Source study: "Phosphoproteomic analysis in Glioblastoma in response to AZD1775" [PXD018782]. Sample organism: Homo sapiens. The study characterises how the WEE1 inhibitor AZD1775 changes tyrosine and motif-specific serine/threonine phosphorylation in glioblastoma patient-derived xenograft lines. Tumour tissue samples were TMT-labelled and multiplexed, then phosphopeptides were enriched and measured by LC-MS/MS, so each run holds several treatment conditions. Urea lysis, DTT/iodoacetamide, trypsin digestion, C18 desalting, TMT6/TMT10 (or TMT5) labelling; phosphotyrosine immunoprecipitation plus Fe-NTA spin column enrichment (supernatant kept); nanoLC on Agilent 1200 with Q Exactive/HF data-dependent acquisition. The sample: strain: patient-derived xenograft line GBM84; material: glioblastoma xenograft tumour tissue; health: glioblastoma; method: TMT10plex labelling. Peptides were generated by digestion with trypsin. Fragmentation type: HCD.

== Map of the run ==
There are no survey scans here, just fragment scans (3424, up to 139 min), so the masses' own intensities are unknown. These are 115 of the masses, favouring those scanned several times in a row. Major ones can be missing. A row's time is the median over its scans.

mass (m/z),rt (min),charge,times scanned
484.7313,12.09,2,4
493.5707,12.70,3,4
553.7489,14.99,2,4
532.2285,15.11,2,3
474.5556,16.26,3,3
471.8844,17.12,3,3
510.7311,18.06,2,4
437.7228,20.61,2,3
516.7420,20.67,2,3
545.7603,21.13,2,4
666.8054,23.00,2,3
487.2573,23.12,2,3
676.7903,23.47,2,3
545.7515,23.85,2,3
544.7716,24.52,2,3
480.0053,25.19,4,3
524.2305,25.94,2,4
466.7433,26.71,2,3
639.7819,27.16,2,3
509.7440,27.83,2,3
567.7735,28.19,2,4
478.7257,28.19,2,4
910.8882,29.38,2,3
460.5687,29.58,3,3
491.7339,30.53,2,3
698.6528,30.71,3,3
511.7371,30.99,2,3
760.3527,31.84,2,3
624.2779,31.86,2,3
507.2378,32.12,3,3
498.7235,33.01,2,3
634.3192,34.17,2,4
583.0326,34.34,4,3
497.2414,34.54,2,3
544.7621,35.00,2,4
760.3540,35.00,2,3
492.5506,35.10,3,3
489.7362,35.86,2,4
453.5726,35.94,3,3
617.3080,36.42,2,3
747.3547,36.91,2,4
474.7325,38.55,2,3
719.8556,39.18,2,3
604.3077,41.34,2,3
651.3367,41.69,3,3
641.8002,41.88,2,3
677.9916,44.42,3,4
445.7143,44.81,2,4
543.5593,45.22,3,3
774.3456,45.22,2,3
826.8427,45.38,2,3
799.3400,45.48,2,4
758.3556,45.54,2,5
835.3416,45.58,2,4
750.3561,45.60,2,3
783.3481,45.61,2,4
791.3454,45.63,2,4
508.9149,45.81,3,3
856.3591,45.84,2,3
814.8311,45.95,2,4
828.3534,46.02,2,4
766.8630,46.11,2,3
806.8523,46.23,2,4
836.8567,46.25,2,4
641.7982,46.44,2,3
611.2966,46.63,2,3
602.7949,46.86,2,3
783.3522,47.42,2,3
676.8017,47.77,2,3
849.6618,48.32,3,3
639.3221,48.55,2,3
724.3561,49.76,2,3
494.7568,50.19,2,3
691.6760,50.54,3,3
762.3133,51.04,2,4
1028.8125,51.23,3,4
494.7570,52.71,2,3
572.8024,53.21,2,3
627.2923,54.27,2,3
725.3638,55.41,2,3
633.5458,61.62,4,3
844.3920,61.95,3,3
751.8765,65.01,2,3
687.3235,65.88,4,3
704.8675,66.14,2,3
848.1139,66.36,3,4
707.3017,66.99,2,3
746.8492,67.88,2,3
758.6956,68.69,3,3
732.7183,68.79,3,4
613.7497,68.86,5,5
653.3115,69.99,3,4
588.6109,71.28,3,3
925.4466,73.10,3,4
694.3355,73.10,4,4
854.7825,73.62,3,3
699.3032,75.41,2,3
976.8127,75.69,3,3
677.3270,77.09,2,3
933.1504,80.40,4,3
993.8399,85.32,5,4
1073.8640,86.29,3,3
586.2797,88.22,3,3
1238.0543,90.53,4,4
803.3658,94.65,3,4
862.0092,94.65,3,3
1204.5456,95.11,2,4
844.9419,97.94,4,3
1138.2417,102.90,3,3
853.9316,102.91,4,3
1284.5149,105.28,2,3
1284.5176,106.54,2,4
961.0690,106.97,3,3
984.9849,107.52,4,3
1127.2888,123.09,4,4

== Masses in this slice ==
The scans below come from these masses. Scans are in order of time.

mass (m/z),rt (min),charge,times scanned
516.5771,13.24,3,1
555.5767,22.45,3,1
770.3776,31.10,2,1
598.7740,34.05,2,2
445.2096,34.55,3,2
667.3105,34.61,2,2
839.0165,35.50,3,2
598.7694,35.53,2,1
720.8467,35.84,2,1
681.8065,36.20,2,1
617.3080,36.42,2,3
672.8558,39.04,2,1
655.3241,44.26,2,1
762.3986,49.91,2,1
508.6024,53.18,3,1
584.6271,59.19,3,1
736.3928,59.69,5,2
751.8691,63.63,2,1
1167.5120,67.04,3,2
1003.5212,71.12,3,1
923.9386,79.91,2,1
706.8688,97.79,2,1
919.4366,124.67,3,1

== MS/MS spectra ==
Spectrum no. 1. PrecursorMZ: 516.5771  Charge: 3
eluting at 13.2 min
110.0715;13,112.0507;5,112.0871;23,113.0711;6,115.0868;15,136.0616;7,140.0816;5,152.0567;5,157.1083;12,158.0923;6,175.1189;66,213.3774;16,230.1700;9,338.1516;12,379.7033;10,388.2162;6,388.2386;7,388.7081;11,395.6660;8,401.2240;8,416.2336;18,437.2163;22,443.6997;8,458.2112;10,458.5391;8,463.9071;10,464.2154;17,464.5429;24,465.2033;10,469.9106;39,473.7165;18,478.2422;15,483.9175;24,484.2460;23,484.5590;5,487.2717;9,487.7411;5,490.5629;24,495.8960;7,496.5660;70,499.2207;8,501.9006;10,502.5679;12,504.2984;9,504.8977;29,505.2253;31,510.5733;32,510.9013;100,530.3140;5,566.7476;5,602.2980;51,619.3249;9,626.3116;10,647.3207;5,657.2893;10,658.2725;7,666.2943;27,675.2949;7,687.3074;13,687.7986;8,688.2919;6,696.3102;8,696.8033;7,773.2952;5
Call: [TMT6plex]-GEADRDTY[Phospho]RR
Match confidence: firm
Peak annotations: immonium R-17 112.0871 | y1-18 157.1083 | y1-17 158.0923 | y1 175.1189 | intact tag 230.1700 | y4^2 338.1516 | b5^2 379.7033 | a2 388.2386 | y5^2 395.6660 | b2 416.2336 | b6^2 437.2163 | y6-17^2 465.2033 | y6^2 473.7165 | prec-98^3 483.9175 | b3 487.2717 | b7^2 487.7411 | prec-18^3 510.5733 | prec-17^3 510.9013 | y8^2 566.7476 | b4 602.2980 | y4-18 657.2893 | y4-17 658.2725 | y4 675.2949 | b9^2 687.3074 | y5-17 773.2952

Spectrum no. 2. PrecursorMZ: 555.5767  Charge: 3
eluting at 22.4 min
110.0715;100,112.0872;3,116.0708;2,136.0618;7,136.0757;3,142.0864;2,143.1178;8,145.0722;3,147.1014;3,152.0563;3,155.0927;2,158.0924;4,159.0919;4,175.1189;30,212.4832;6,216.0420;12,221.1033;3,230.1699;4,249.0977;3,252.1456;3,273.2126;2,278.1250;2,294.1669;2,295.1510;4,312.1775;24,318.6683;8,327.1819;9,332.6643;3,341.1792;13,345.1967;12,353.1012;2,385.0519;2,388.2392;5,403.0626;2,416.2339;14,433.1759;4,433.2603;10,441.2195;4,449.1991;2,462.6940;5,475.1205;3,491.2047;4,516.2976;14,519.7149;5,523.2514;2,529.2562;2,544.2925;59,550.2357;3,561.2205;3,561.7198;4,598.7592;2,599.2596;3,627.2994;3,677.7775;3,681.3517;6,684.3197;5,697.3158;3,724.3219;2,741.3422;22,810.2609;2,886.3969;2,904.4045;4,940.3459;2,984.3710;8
Call: [TMT6plex]-DAQHY[Phospho]GGWEHR
Match confidence: firm
Peak annotations: immonium H 110.0715 | immonium R-17 112.0872 | immonium Y 136.0757 | y1-17 158.0924 | immonium W 159.0919 | y1 175.1189 | immonium Y(ph) 216.0420 | intact tag 230.1699 | y2-18 294.1669 | y2-17 295.1510 | y2 312.1775 | b4-17^2 332.6643 | b4^2 341.1792 | b1 345.1967 | a2 388.2392 | b2 416.2339 | y3 441.2195 | b5^2 462.6940 | b6^2 491.2047 | a3 516.2976 | b7^2 519.7149 | b3 544.2925 | y8^2 561.2205 | y4 627.2994 | b4 681.3517 | y5 684.3197 | y6-17 724.3219 | y6 741.3422 | y7 984.3710

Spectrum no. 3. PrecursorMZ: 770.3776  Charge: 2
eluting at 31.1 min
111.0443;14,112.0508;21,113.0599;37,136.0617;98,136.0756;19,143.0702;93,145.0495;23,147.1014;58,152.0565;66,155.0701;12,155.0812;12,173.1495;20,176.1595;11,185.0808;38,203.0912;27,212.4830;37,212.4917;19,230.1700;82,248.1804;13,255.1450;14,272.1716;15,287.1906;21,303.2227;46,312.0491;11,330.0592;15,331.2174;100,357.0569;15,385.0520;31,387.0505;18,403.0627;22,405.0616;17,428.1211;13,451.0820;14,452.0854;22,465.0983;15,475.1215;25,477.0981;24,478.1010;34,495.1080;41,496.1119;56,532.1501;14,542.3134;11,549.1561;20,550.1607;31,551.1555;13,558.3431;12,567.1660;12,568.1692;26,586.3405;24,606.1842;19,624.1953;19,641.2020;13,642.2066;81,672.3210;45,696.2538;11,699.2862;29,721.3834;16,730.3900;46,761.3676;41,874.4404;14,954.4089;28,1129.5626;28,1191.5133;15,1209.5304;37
Call: [TMT6plex]-TPGTPGTPSY[Phospho]PR
Match confidence: good
Peak annotations: immonium Y 136.0756 | intact tag 230.1700 | y2-17 255.1450 | y2 272.1716 | a1 303.2227 | b1 331.2174 | internal-PSY[Phospho] 428.1211 | a4 558.3431 | b4 586.3405 | y5 699.2862 | prec-98^2 721.3834 | prec-18^2 761.3676 | y8 954.4089 | y11-18 1191.5133 | y11 1209.5304

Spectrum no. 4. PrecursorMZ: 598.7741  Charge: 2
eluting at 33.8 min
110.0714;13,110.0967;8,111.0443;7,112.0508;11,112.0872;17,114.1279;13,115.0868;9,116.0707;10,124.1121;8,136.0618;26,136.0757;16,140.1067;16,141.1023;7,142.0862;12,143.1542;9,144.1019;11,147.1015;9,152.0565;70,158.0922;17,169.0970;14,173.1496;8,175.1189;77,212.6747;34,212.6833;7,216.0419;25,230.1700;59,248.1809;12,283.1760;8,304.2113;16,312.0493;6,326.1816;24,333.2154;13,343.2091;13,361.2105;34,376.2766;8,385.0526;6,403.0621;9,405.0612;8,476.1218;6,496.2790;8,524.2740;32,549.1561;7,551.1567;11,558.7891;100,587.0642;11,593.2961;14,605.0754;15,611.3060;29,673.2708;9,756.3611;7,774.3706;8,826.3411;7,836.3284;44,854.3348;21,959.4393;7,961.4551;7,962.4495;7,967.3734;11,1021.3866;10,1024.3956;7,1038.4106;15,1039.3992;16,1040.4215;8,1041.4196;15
Call: [TMT6plex]-MYSY[Phospho]PAR
Match confidence: firm
Peak annotations: immonium R-17 112.0872 | immonium Y 136.0757 | y1-17 158.0922 | y1 175.1189 | immonium Y(ph) 216.0419 | intact tag 230.1700 | y3-17 326.1816 | a1 333.2154 | y3 343.2091 | b1 361.2105 | a2 496.2790 | b2 524.2740 | b3-18 593.2961 | b3 611.3060 | y5 673.2708 | a4 826.3411 | y6 836.3284 | b4 854.3348

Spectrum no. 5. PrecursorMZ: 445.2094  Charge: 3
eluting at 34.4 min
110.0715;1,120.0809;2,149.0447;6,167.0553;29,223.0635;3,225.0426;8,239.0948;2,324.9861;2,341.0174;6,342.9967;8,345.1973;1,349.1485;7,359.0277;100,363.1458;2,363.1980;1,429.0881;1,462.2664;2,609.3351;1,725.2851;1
Call: [TMT6plex]-DY[Phospho]HFVTSR
Match confidence: good
Peak annotations: immonium H 110.0715 | immonium F 120.0809 | b1 345.1973 | b3^2 363.1458 | y3 363.1980 | y4 462.2664 | y5 609.3351 | b3 725.2851

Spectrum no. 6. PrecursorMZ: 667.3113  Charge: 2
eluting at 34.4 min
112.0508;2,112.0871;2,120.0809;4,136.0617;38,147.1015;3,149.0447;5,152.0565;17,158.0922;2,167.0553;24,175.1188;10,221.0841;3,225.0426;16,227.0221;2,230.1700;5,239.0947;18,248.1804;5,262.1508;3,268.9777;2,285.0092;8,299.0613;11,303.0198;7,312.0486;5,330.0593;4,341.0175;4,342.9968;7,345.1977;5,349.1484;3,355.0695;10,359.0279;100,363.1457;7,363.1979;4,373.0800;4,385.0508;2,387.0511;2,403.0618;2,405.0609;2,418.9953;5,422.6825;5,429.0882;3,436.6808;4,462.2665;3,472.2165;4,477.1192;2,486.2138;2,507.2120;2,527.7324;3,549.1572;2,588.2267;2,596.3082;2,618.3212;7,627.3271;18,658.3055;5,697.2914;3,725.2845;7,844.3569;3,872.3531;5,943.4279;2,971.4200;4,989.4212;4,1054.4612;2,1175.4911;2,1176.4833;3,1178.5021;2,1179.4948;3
Same neutral mass as scan 5, at another charge and at about the same time. The peaks in common include scan 5's b1, b3, y3 and y4.
Call: [TMT6plex]-DY[Phospho]HFVTSR
Match confidence: firm
Peak annotations: immonium R-17 112.0871 | immonium F 120.0809 | y1-17 158.0922 | y1 175.1188 | intact tag 230.1700 | y2 262.1508 | b1 345.1977 | y3 363.1979 | b4^2 436.6808 | y4 462.2665 | b5^2 486.2138 | b6-18^2 527.7324 | b2 588.2267 | prec-98^2 618.3212 | prec-18^2 658.3055 | a3 697.2914 | b3 725.2845 | a4 844.3569 | b4 872.3531 | a5 943.4279 | b5 971.4200 | y7 989.4212 | b6-18 1054.4612

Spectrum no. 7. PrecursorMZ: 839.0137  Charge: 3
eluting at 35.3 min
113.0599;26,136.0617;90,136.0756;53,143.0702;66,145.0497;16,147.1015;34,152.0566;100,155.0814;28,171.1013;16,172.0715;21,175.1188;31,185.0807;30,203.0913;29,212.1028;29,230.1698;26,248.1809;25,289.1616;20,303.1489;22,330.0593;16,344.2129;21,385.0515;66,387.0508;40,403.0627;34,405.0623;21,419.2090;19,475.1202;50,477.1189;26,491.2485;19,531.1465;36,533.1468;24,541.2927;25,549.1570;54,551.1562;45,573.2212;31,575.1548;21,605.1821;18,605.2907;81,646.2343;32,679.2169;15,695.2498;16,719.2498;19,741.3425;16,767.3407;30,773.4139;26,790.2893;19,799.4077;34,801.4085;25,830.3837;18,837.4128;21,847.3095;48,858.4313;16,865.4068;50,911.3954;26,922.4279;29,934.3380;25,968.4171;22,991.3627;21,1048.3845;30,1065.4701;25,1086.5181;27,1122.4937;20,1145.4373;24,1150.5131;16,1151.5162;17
Call: [TMT6plex]-NM[Oxidation]GGPYGGGNYGPGGSGGSGGY[Phospho]GGR
Match confidence: firm
Peak annotations: immonium Y 136.0756 | internal-GGG 172.0715 | y1 175.1188 | internal-GGP 212.1028 | intact tag 230.1698 | y3 289.1616 | b1 344.2129 | b2 491.2485 | b4-64 541.2927 | y13^2 573.2212 | b4 605.2907 | y6 646.2343 | y8 790.2893 | b6-64 801.4085 | a6 837.4128 | y9 847.3095 | b7-64 858.4313 | b6 865.4068 | b7 922.4279 | y10 934.3380 | y11 991.3627 | y12 1048.3845 | b10-64 1086.5181 | y13 1145.4373 | b10 1150.5131 | b10 isotope 1151.5162

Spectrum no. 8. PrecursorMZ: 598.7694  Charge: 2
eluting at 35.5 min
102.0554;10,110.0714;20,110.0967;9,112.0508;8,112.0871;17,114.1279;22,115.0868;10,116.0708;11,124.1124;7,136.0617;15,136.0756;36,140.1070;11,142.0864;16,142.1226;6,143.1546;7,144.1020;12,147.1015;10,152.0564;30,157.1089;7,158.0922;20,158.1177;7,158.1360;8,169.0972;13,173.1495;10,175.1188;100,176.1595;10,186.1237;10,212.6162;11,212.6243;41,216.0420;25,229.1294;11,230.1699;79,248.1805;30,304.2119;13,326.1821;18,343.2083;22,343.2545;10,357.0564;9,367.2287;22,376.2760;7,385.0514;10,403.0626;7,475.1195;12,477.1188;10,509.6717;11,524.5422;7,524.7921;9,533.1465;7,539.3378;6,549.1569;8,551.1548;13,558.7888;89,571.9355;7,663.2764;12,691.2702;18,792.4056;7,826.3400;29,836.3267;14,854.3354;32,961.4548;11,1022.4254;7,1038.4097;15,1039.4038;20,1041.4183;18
The same precursor as scan 4, but 2 min later. A modification may sit on another residue here, which would move the fragments between the two sites. Recurring here: that scan's b4, y1, y3 and y6.
Call: [TMT6plex]-MY[Phospho]SYPAR
Match confidence: good
Peak annotations: immonium R-17 112.0871 | immonium Y 136.0756 | y1-18 157.1089 | y1-17 158.0922 | y1 175.1188 | immonium Y(ph) 216.0420 | y2-17 229.1294 | intact tag 230.1699 | y3-17 326.1821 | y3 343.2083 | a3 663.2764 | b3 691.2702 | a4 826.3400 | y6 836.3267 | b4 854.3354 | b6 1022.4254

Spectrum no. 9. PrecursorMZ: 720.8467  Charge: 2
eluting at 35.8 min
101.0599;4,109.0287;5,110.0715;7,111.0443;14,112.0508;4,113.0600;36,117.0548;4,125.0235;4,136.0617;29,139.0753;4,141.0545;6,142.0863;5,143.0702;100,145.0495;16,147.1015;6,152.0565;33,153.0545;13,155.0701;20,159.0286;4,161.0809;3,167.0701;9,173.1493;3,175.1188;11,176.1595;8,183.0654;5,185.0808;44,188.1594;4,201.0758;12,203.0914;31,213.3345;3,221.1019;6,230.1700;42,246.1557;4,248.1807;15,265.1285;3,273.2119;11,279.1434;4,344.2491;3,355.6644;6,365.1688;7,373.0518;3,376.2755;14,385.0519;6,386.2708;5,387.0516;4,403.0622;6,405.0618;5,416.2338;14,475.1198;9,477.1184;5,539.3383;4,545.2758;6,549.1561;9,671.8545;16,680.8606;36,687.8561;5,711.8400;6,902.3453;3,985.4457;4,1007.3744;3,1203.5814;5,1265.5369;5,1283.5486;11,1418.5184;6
Call: [TMT6plex]-ADENY[Phospho]YK[TMT6plex]
Match confidence: good
Peak annotations: intact tag 230.1700 | a1 273.2119 | y1 376.2755 | b2 416.2338 | y2 539.3383 | b3 545.2758 | prec-98^2 671.8545 | prec-18^2 711.8400 | b5 902.3453

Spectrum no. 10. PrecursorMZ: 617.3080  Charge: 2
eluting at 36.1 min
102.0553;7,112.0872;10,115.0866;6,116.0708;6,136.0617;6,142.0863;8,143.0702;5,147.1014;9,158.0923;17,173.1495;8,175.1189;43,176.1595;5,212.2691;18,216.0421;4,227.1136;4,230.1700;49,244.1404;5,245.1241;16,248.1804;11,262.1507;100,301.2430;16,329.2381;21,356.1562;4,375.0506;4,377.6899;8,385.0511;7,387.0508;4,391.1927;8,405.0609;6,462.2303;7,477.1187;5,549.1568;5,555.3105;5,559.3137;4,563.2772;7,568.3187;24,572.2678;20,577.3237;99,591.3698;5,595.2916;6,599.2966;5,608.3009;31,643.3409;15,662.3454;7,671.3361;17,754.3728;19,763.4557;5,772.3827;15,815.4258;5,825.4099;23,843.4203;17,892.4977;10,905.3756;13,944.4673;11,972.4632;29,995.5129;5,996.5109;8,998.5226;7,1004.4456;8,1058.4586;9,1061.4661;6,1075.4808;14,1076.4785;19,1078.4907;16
Call: [TMT6plex]-VY[Phospho]VTAESR
Match confidence: firm
Peak annotations: immonium E 102.0553 | immonium R-17 112.0872 | y1-17 158.0923 | y1 175.1189 | immonium Y(ph) 216.0421 | intact tag 230.1700 | y2-18 244.1404 | y2-17 245.1241 | y2 262.1507 | a1 301.2430 | b1 329.2381 | y3 391.1927 | y4 462.2303 | y5 563.2772 | prec-98^2 568.3187 | b2 572.2678 | prec-18^2 608.3009 | a3 643.3409 | y6 662.3454 | b3 671.3361 | b4-18 754.3728 | b4 772.3827 | a5 815.4258 | b5-18 825.4099 | b5 843.4203 | y7 905.3756 | a6 944.4673 | b6 972.4632

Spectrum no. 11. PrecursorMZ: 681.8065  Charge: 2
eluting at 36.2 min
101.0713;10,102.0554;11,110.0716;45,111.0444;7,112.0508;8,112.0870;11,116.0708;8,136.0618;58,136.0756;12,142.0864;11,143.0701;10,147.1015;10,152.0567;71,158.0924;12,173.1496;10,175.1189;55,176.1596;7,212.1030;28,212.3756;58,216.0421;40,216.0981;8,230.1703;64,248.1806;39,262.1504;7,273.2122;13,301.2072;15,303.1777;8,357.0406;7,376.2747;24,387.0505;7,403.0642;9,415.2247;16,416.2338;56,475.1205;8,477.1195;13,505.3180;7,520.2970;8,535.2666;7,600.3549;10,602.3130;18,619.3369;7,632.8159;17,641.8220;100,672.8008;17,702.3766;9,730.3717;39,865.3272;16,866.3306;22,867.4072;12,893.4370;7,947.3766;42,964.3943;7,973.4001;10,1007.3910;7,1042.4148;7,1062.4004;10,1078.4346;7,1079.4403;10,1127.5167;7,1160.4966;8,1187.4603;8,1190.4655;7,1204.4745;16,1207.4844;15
Call: [TMT6plex]-ADWQY[Phospho]SQR
Match confidence: good
Runners-up: [TMT6plex]-ADWQYS[Phospho]QR - speculative
Peak annotations for the leading candidate: immonium Q 101.0713 | immonium R-17 112.0870 | immonium Y 136.0756 | y1-17 158.0924 | y1 175.1189 | immonium Y(ph) 216.0421 | intact tag 230.1703 | a1 273.2122 | b1 301.2072 | y2 303.1777 | b2 416.2338 | b3 602.3130 | prec-98^2 632.8159 | prec-18^2 672.8008 | a4 702.3766 | b4 730.3717 | y6 947.3766 | b5 973.4001 | b6-18 1042.4148 | y7 1062.4004

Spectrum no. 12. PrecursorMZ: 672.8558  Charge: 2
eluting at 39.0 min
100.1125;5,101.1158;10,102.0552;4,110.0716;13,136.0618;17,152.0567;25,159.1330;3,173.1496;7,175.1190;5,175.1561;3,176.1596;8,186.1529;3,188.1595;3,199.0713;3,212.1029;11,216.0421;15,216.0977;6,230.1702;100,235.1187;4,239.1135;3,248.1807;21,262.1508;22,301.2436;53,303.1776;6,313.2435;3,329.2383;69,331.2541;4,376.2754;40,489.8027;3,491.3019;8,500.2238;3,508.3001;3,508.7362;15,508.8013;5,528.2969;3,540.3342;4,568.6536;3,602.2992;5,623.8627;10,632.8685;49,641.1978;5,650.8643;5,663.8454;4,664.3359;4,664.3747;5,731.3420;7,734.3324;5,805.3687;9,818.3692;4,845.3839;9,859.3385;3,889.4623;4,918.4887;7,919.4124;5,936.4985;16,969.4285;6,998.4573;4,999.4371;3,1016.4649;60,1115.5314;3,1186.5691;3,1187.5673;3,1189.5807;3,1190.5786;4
Call: [TMT6plex]-VPNAY[Phospho]DK[TMT6plex]
Match confidence: firm
Peak annotations: internal-PN 212.1029 | immonium Y(ph) 216.0421 | intact tag 230.1702 | a1 301.2436 | b1 329.2383 | y1 376.2754 | y2 491.3019 | y6-17^2 500.2238 | y6^2 508.7362 | b3 540.3342 | prec-98^2 623.8627 | internal-PNAY[Phospho]D 641.1978 | prec-18^2 663.8454 | prec-17^2 664.3359 | y3 734.3324 | y4 805.3687 | y5 919.4124 | b6 969.4285 | y6-18 998.4573 | y6-17 999.4371 | y6 1016.4649

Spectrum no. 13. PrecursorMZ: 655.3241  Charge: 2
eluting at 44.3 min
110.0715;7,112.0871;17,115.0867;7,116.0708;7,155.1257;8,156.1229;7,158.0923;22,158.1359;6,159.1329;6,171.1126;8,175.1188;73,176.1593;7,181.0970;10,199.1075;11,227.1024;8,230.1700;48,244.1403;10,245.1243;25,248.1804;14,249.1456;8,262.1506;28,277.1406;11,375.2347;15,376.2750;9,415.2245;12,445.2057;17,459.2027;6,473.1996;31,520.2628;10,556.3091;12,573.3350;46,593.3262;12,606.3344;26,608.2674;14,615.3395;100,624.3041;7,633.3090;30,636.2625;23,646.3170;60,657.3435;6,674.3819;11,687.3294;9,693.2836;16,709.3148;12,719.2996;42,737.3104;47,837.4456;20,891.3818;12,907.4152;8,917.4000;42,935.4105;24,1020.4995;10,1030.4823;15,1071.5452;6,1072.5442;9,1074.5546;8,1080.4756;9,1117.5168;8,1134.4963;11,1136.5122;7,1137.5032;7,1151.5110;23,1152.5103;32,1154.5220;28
Call: [TMT6plex]-Y[Phospho]YTPTISR
Match confidence: firm
Peak annotations: immonium R-17 112.0871 | y1-17 158.0923 | internal-TP-28 171.1126 | y1 175.1188 | internal-TP-18 181.0970 | internal-TP 199.1075 | intact tag 230.1700 | y2-18 244.1403 | y2-17 245.1243 | y2 262.1506 | y3 375.2347 | a1 445.2057 | b1 473.1996 | y5-17 556.3091 | y5 573.3350 | prec-98^2 606.3344 | a2 608.2674 | b2 636.2625 | prec-18^2 646.3170 | y6 674.3819 | a3 709.3148 | b3-18 719.2996 | b3 737.3104 | y7 837.4456 | a5 907.4152 | b5-18 917.4000 | b5 935.4105 | b6-18 1030.4823 | b7-18 1117.5168

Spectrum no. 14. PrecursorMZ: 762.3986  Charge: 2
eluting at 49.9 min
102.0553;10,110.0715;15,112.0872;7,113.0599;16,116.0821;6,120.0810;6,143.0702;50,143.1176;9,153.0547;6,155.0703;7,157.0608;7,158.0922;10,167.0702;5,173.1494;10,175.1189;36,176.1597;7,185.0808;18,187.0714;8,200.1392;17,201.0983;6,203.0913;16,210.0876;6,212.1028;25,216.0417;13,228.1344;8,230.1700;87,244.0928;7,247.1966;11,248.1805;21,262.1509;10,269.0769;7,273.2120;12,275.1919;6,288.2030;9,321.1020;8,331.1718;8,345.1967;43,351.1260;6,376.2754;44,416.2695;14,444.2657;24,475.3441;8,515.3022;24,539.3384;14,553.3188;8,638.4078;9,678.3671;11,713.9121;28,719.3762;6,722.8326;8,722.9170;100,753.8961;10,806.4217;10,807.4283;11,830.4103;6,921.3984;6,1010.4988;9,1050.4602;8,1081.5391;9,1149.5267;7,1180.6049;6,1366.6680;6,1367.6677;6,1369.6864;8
Call: [TMT6plex]-DVAYQY[Phospho]VK[TMT6plex]
Match confidence: good
Peak annotations: immonium Y(ph) 216.0417 | intact tag 230.1700 | b1 345.1967 | y1 376.2754 | a2 416.2695 | b2 444.2657 | y2 475.3441 | b3 515.3022 | b4 678.3671 | b5 806.4217

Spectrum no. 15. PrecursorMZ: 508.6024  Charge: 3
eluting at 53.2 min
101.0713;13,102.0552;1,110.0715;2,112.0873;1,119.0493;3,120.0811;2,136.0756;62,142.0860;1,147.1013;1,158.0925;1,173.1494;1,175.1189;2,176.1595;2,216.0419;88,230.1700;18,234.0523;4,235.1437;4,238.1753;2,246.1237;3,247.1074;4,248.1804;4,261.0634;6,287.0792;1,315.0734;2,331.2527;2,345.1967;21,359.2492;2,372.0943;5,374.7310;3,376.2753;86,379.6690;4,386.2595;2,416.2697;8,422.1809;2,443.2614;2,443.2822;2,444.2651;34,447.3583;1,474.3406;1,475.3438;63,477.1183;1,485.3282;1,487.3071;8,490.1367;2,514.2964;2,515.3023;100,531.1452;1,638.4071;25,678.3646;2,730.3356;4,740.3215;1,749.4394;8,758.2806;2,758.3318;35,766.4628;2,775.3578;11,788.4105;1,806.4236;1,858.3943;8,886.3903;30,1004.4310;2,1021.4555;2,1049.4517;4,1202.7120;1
Same neutral mass as scan 14, in a different charge state, but 3 min later. A modification may sit on another residue here, which would move the fragments between the two sites. Recurring here: scan 14's b1, b2, b3, y1 and y2.
Call: [TMT6plex]-DVAY[Phospho]QYVK[TMT6plex]
Match confidence: firm
Peak annotations: immonium Q 101.0713 | immonium Y 136.0756 | immonium Y(ph) 216.0419 | intact tag 230.1700 | y2^2 238.1753 | internal-AY[Phospho]-28 287.0792 | internal-AY[Phospho] 315.0734 | b1 345.1967 | y1-17 359.2492 | internal-Y[Phospho]Q 372.0943 | y1 376.2753 | a2 416.2697 | b2 444.2651 | y2 475.3438 | a3 487.3071 | b3 515.3023 | y3 638.4071 | a4 730.3356 | b4-18 740.3215 | y4-17 749.4394 | b4 758.3318 | y4 766.4628 | a5 858.3943 | b5 886.3903 | a6 1021.4555 | b6 1049.4517

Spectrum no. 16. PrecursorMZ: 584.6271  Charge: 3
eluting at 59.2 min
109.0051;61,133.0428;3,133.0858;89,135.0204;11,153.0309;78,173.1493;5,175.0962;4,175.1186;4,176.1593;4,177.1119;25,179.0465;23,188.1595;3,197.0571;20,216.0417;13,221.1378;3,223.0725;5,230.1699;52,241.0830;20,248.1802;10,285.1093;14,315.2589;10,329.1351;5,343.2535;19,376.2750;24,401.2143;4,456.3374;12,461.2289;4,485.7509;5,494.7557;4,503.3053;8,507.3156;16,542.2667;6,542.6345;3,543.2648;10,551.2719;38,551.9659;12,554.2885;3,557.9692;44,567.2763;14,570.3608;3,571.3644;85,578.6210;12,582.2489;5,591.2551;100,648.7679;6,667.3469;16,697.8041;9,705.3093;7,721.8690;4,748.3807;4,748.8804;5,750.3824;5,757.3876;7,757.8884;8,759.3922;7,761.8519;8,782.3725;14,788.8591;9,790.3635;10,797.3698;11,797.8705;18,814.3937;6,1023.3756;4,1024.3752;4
Call: [TMT6plex]-LLDY[Phospho]RDC[Carbamidomethyl]MK[TMT6plex]
Match confidence: firm
Peak annotations: immonium C(cam) 133.0428 | immonium Y(ph) 216.0417 | intact tag 230.1699 | a1 315.2589 | b1 343.2535 | y1 376.2750 | b2 456.3374 | y5-17^2 461.2289 | b5^2 485.7509 | y2 507.3156 | b6^2 543.2648 | prec-98^3 551.9659 | b3 571.3644 | prec-18^3 578.6210 | y6-18^2 582.2489 | y6^2 591.2551 | y7^2 648.7679 | y3 667.3469 | y8^2 705.3093 | y4 782.3725 | b4 814.3937

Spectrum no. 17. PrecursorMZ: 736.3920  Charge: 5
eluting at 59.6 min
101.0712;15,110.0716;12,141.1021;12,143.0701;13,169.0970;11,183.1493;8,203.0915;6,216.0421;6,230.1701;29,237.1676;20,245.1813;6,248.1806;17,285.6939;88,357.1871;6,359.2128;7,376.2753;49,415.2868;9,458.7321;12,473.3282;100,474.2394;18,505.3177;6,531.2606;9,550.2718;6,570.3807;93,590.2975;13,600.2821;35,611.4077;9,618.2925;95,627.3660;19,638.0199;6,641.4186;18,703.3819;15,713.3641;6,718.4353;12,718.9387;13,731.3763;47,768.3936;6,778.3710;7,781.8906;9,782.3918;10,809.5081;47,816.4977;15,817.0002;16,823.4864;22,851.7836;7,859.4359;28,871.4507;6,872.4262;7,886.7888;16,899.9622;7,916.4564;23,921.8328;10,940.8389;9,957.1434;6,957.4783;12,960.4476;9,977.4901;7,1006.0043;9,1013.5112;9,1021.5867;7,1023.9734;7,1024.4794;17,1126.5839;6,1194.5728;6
Call: [TMT6plex]-EDGSLQGPIGNQHIY[Phospho]QPVGK[TMT6plex]PDPAAPPK[TMT6plex]
Match confidence: firm
Peak annotations: immonium Q 101.0712 | immonium H 110.0716 | internal-PA-28 141.1021 | internal-PA 169.0970 | immonium Y(ph) 216.0421 | intact tag 230.1701 | y2^2 237.1676 | y3^2 285.6939 | b1 359.2128 | y1 376.2753 | internal-GK[TMT6plex] 415.2868 | y2 473.3282 | b2 474.2394 | b3 531.2606 | y3 570.3807 | a4 590.2975 | b4-18 600.2821 | internal-PVGK[TMT6plex] 611.4077 | b4 618.2925 | internal-GK[TMT6plex]PD 627.3660 | y4 641.4186 | a5 703.3819 | b5-18 713.3641 | y10^2 718.4353 | y10^2 isotope 718.9387 | b5 731.3763 | b13^2 781.8906 | b13^2 isotope 782.3918 | y6 809.5081 | y12^2 816.4977 | y12^2 isotope 817.0002 | internal-PVGK[TMT6plex]PD 823.4864 | b6 859.4359 | b7 916.4564 | b22^3 957.1434 | b22^3 isotope 957.4783 | b8 1013.5112 | y8 1021.5867 | b16^2 1023.9734 | b9 1126.5839

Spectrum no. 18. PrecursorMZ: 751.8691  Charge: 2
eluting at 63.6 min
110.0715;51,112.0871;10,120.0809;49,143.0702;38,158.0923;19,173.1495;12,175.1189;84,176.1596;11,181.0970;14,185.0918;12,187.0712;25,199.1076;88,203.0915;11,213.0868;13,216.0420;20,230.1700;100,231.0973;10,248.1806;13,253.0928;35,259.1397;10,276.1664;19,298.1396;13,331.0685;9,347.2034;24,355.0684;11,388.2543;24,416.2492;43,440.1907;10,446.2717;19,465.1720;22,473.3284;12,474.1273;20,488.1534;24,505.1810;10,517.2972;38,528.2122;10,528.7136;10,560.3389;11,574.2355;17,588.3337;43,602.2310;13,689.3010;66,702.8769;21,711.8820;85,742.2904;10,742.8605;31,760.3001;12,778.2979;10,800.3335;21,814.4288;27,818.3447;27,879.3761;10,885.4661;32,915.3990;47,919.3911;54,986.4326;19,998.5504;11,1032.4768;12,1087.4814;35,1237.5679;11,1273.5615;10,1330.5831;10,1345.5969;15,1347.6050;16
Call: [TMT6plex]-WTAPEAISY[Phospho]R
Match confidence: firm
Peak annotations: immonium R-17 112.0871 | y1-17 158.0923 | y1 175.1189 | immonium Y(ph) 216.0420 | intact tag 230.1700 | internal-APE 298.1396 | a1 388.2543 | b1 416.2492 | y3-17 488.1534 | y3 505.1810 | b2 517.2972 | a3 560.3389 | b3 588.3337 | y5 689.3010 | prec-98^2 702.8769 | prec-18^2 742.8605 | y6-18 800.3335 | b5 814.4288 | y6 818.3447 | b6 885.4661 | y7 915.3990 | y8 986.4326 | b7 998.5504 | y9 1087.4814

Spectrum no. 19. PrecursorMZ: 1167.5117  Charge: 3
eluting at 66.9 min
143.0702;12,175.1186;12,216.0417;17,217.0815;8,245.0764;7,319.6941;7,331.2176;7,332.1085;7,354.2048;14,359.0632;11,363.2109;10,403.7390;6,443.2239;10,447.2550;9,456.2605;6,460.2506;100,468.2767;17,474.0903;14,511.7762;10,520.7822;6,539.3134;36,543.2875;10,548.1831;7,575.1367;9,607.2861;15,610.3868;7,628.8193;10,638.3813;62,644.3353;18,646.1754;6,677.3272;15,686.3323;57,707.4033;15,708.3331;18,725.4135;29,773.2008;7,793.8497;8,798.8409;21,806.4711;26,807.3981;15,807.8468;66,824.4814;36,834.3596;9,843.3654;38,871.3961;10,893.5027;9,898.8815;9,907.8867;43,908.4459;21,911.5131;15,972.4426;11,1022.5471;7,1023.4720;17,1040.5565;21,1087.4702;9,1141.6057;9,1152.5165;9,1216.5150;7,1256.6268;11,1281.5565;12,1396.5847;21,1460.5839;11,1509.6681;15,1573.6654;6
Call: [TMT6plex]-THAVSVSETDDY[Phospho]AEIIDEEDTYTM[Oxidation]PSTR
Match confidence: firm
Peak annotations: y1 175.1186 | immonium Y(ph) 216.0417 | internal-SE 217.0815 | internal-DE 245.0764 | b4^2 319.6941 | b1 331.2176 | internal-TDD 332.1085 | b5-18^2 354.2048 | internal-DY[Phospho] 359.0632 | b5^2 363.2109 | b6-18^2 403.7390 | y4-17 443.2239 | b7-18^2 447.2550 | b7^2 456.2605 | y4 460.2506 | b2 468.2767 | internal-DDY[Phospho] 474.0903 | b8-18^2 511.7762 | b8^2 520.7822 | b3 539.3134 | y5-64 543.2875 | internal-TDDY[Phospho] 575.1367 | y5 607.2861 | a4 610.3868 | b10^2 628.8193 | b4 638.3813 | y6-64 644.3353 | b11-18^2 677.3272 | b11^2 686.3323 | b5-18 707.4033 | y6 708.3331 | b5 725.4135 | b12-18^2 798.8409 | b6-18 806.4711 | y7-64 807.3981 | b12^2 807.8468 | b6 824.4814 | b13-18^2 834.3596 | b13^2 843.3654 | y7 871.3961 | b7-18 893.5027 | b14-18^2 898.8815 | b14^2 907.8867 | y8-64 908.4459 | b7 911.5131 | y8 972.4426 | b8-18 1022.5471 | y9-64 1023.4720 | b8 1040.5565 | y9 1087.4702 | b9 1141.6057 | y10-64 1152.5165 | y10 1216.5150 | b10 1256.6268 | y11-64 1281.5565 | y12-64 1396.5847 | y12 1460.5839 | y13-64 1509.6681 | y13 1573.6654

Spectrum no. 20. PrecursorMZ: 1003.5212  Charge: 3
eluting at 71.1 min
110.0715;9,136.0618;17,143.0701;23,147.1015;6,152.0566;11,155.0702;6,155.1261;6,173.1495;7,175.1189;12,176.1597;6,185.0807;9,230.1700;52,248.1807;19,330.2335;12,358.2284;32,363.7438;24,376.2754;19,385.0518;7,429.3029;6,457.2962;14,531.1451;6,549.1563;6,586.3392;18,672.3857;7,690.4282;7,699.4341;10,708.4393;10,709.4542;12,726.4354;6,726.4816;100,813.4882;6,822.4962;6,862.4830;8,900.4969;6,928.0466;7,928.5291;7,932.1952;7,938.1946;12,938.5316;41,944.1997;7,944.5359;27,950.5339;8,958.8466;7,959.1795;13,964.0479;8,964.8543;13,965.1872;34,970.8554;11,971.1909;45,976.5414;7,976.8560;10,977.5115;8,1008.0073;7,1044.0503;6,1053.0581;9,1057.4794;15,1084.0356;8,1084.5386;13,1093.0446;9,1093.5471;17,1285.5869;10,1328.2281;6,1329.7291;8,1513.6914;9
Call: [TMT6plex]-QVEY[Phospho]LDLDLDSGK[TMT6plex]ST[Phospho]PPRK[TMT6plex]
Match confidence: good
Runners-up: [TMT6plex]-QVEY[Phospho]LDLDLDSGK[TMT6plex]S[Phospho]TPPRK[TMT6plex] - speculative; [TMT6plex]-QVEY[Phospho]LDLDLDS[Phospho]GK[TMT6plex]STPPRK[TMT6plex] - speculative
Peak annotations for the leading candidate: intact tag 230.1700 | a1 330.2335 | b1 358.2284 | y4^2 363.7438 | y1 376.2754 | a2 429.3029 | b2 457.2962 | b3 586.3392 | y9-98^2 699.4341 | y4-17 709.4542 | y4 726.4816 | y11-98^2 813.4882 | y11^2 862.4830 | prec-98^3 970.8554 | y13^2 976.5414 | b13^2 1008.0073 | b6 1057.4794 | b15-98^2 1093.0446 | b15-98^2 isotope 1093.5471 | b8 1285.5869 | b10 1513.6914

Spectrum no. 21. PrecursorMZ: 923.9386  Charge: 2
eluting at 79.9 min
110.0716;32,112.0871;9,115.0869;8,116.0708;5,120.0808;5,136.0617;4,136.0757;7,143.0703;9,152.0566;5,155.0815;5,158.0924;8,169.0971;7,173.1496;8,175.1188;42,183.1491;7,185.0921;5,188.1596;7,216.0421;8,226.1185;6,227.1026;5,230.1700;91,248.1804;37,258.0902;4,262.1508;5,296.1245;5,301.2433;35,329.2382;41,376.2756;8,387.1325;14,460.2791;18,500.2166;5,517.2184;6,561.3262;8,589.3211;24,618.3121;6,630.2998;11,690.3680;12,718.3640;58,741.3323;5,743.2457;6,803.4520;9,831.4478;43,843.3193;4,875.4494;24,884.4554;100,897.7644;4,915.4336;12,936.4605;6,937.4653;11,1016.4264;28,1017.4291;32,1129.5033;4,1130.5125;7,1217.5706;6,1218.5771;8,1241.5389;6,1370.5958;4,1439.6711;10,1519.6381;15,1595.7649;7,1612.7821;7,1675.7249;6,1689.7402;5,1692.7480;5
Call: [TMT6plex]-VMEEIPC[Carbamidomethyl]EIY[Phospho]VR
Match confidence: firm
Peak annotations: immonium R-17 112.0871 | immonium Y 136.0757 | y1-17 158.0924 | y1 175.1188 | immonium Y(ph) 216.0421 | intact tag 230.1700 | a1 301.2433 | b1 329.2382 | internal-PC[Carbamidomethyl]E 387.1325 | b2 460.2791 | internal-EIPC[Carbamidomethyl] 500.2166 | y3 517.2184 | a3 561.3262 | b3 589.3211 | y4 630.2998 | a4 690.3680 | b4 718.3640 | y5-18 741.3323 | internal-PC[Carbamidomethyl]EIY[Phospho] 743.2457 | a5 803.4520 | b5 831.4478 | y7 1016.4264 | y7 isotope 1017.4291 | y8 1129.5033 | b8 1217.5706 | b8 isotope 1218.5771

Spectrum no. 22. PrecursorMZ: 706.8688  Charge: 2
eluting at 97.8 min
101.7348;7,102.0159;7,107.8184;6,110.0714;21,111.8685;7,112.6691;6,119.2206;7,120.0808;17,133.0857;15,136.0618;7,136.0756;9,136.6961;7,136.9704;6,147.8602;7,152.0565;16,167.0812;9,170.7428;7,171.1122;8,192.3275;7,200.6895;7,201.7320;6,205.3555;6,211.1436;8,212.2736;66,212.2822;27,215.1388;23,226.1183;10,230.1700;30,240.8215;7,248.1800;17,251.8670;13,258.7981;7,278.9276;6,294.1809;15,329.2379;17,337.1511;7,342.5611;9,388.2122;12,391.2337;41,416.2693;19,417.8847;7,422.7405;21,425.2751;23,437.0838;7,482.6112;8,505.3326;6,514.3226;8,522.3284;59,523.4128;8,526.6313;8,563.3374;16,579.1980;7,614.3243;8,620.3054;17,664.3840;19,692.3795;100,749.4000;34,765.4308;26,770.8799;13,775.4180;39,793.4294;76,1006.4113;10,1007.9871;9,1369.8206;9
Call: [TMT6plex]-VSFETPPLT[Phospho]I
Match confidence: firm
Peak annotations: immonium F 120.0808 | y2-98 215.1388 | intact tag 230.1700 | b1 329.2379 | b2 416.2693 | y4-98 425.2751 | y5-98 522.3284 | b3 563.3374 | y5 620.3054 | a4 664.3840 | b4 692.3795 | a5 765.4308 | b5-18 775.4180 | b5 793.4294

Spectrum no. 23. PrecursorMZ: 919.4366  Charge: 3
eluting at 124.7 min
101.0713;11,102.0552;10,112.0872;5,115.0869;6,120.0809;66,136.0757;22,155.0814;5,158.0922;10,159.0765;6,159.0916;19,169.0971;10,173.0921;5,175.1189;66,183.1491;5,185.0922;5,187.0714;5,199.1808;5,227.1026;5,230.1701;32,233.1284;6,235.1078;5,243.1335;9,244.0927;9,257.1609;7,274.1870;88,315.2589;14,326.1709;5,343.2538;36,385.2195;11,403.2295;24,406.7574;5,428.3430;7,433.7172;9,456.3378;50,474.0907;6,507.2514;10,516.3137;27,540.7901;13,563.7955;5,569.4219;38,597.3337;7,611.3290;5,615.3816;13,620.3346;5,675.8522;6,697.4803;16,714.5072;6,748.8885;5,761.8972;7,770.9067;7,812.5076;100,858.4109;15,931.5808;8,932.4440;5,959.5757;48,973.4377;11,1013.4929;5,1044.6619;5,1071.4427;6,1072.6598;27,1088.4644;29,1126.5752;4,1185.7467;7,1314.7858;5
Call: none found

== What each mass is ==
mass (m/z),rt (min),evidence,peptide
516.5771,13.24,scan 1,[TMT6plex]-GEADRDTY[Phospho]RR
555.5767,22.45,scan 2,[TMT6plex]-DAQHY[Phospho]GGWEHR
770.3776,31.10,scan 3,[TMT6plex]-TPGTPGTPSY[Phospho]PR
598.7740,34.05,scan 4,[TMT6plex]-MYSY[Phospho]PAR
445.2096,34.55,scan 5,[TMT6plex]-DY[Phospho]HFVTSR
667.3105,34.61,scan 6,[TMT6plex]-DY[Phospho]HFVTSR
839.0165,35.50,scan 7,[TMT6plex]-NM[Oxidation]GGPYGGGNYGPGGSGGSGGY[Phospho]GGR
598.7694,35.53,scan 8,[TMT6plex]-MY[Phospho]SYPAR
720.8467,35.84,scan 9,[TMT6plex]-ADENY[Phospho]YK[TMT6plex]
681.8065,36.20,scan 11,[TMT6plex]-ADWQY[Phospho]SQR (site uncertain)
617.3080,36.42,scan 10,[TMT6plex]-VY[Phospho]VTAESR
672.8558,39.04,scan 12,[TMT6plex]-VPNAY[Phospho]DK[TMT6plex]
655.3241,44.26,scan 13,[TMT6plex]-Y[Phospho]YTPTISR
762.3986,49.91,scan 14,[TMT6plex]-DVAYQY[Phospho]VK[TMT6plex]
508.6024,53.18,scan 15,[TMT6plex]-DVAY[Phospho]QYVK[TMT6plex]
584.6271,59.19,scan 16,[TMT6plex]-LLDY[Phospho]RDC[Carbamidomethyl]MK[TMT6plex]
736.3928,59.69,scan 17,[TMT6plex]-EDGSLQGPIGNQHIY[Phospho]QPVGK[TMT6plex]PDPAAPPK[TMT6plex]
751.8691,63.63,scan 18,[TMT6plex]-WTAPEAISY[Phospho]R
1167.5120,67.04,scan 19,[TMT6plex]-THAVSVSETDDY[Phospho]AEIIDEEDTYTM[Oxidation]PSTR
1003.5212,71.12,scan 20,[TMT6plex]-QVEY[Phospho]LDLDLDSGK[TMT6plex]ST[Phospho]PPRK[TMT6plex] (site uncertain)
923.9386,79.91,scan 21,[TMT6plex]-VMEEIPC[Carbamidomethyl]EIY[Phospho]VR
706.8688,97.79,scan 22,[TMT6plex]-VSFETPPLT[Phospho]I
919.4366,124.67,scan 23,unlabelled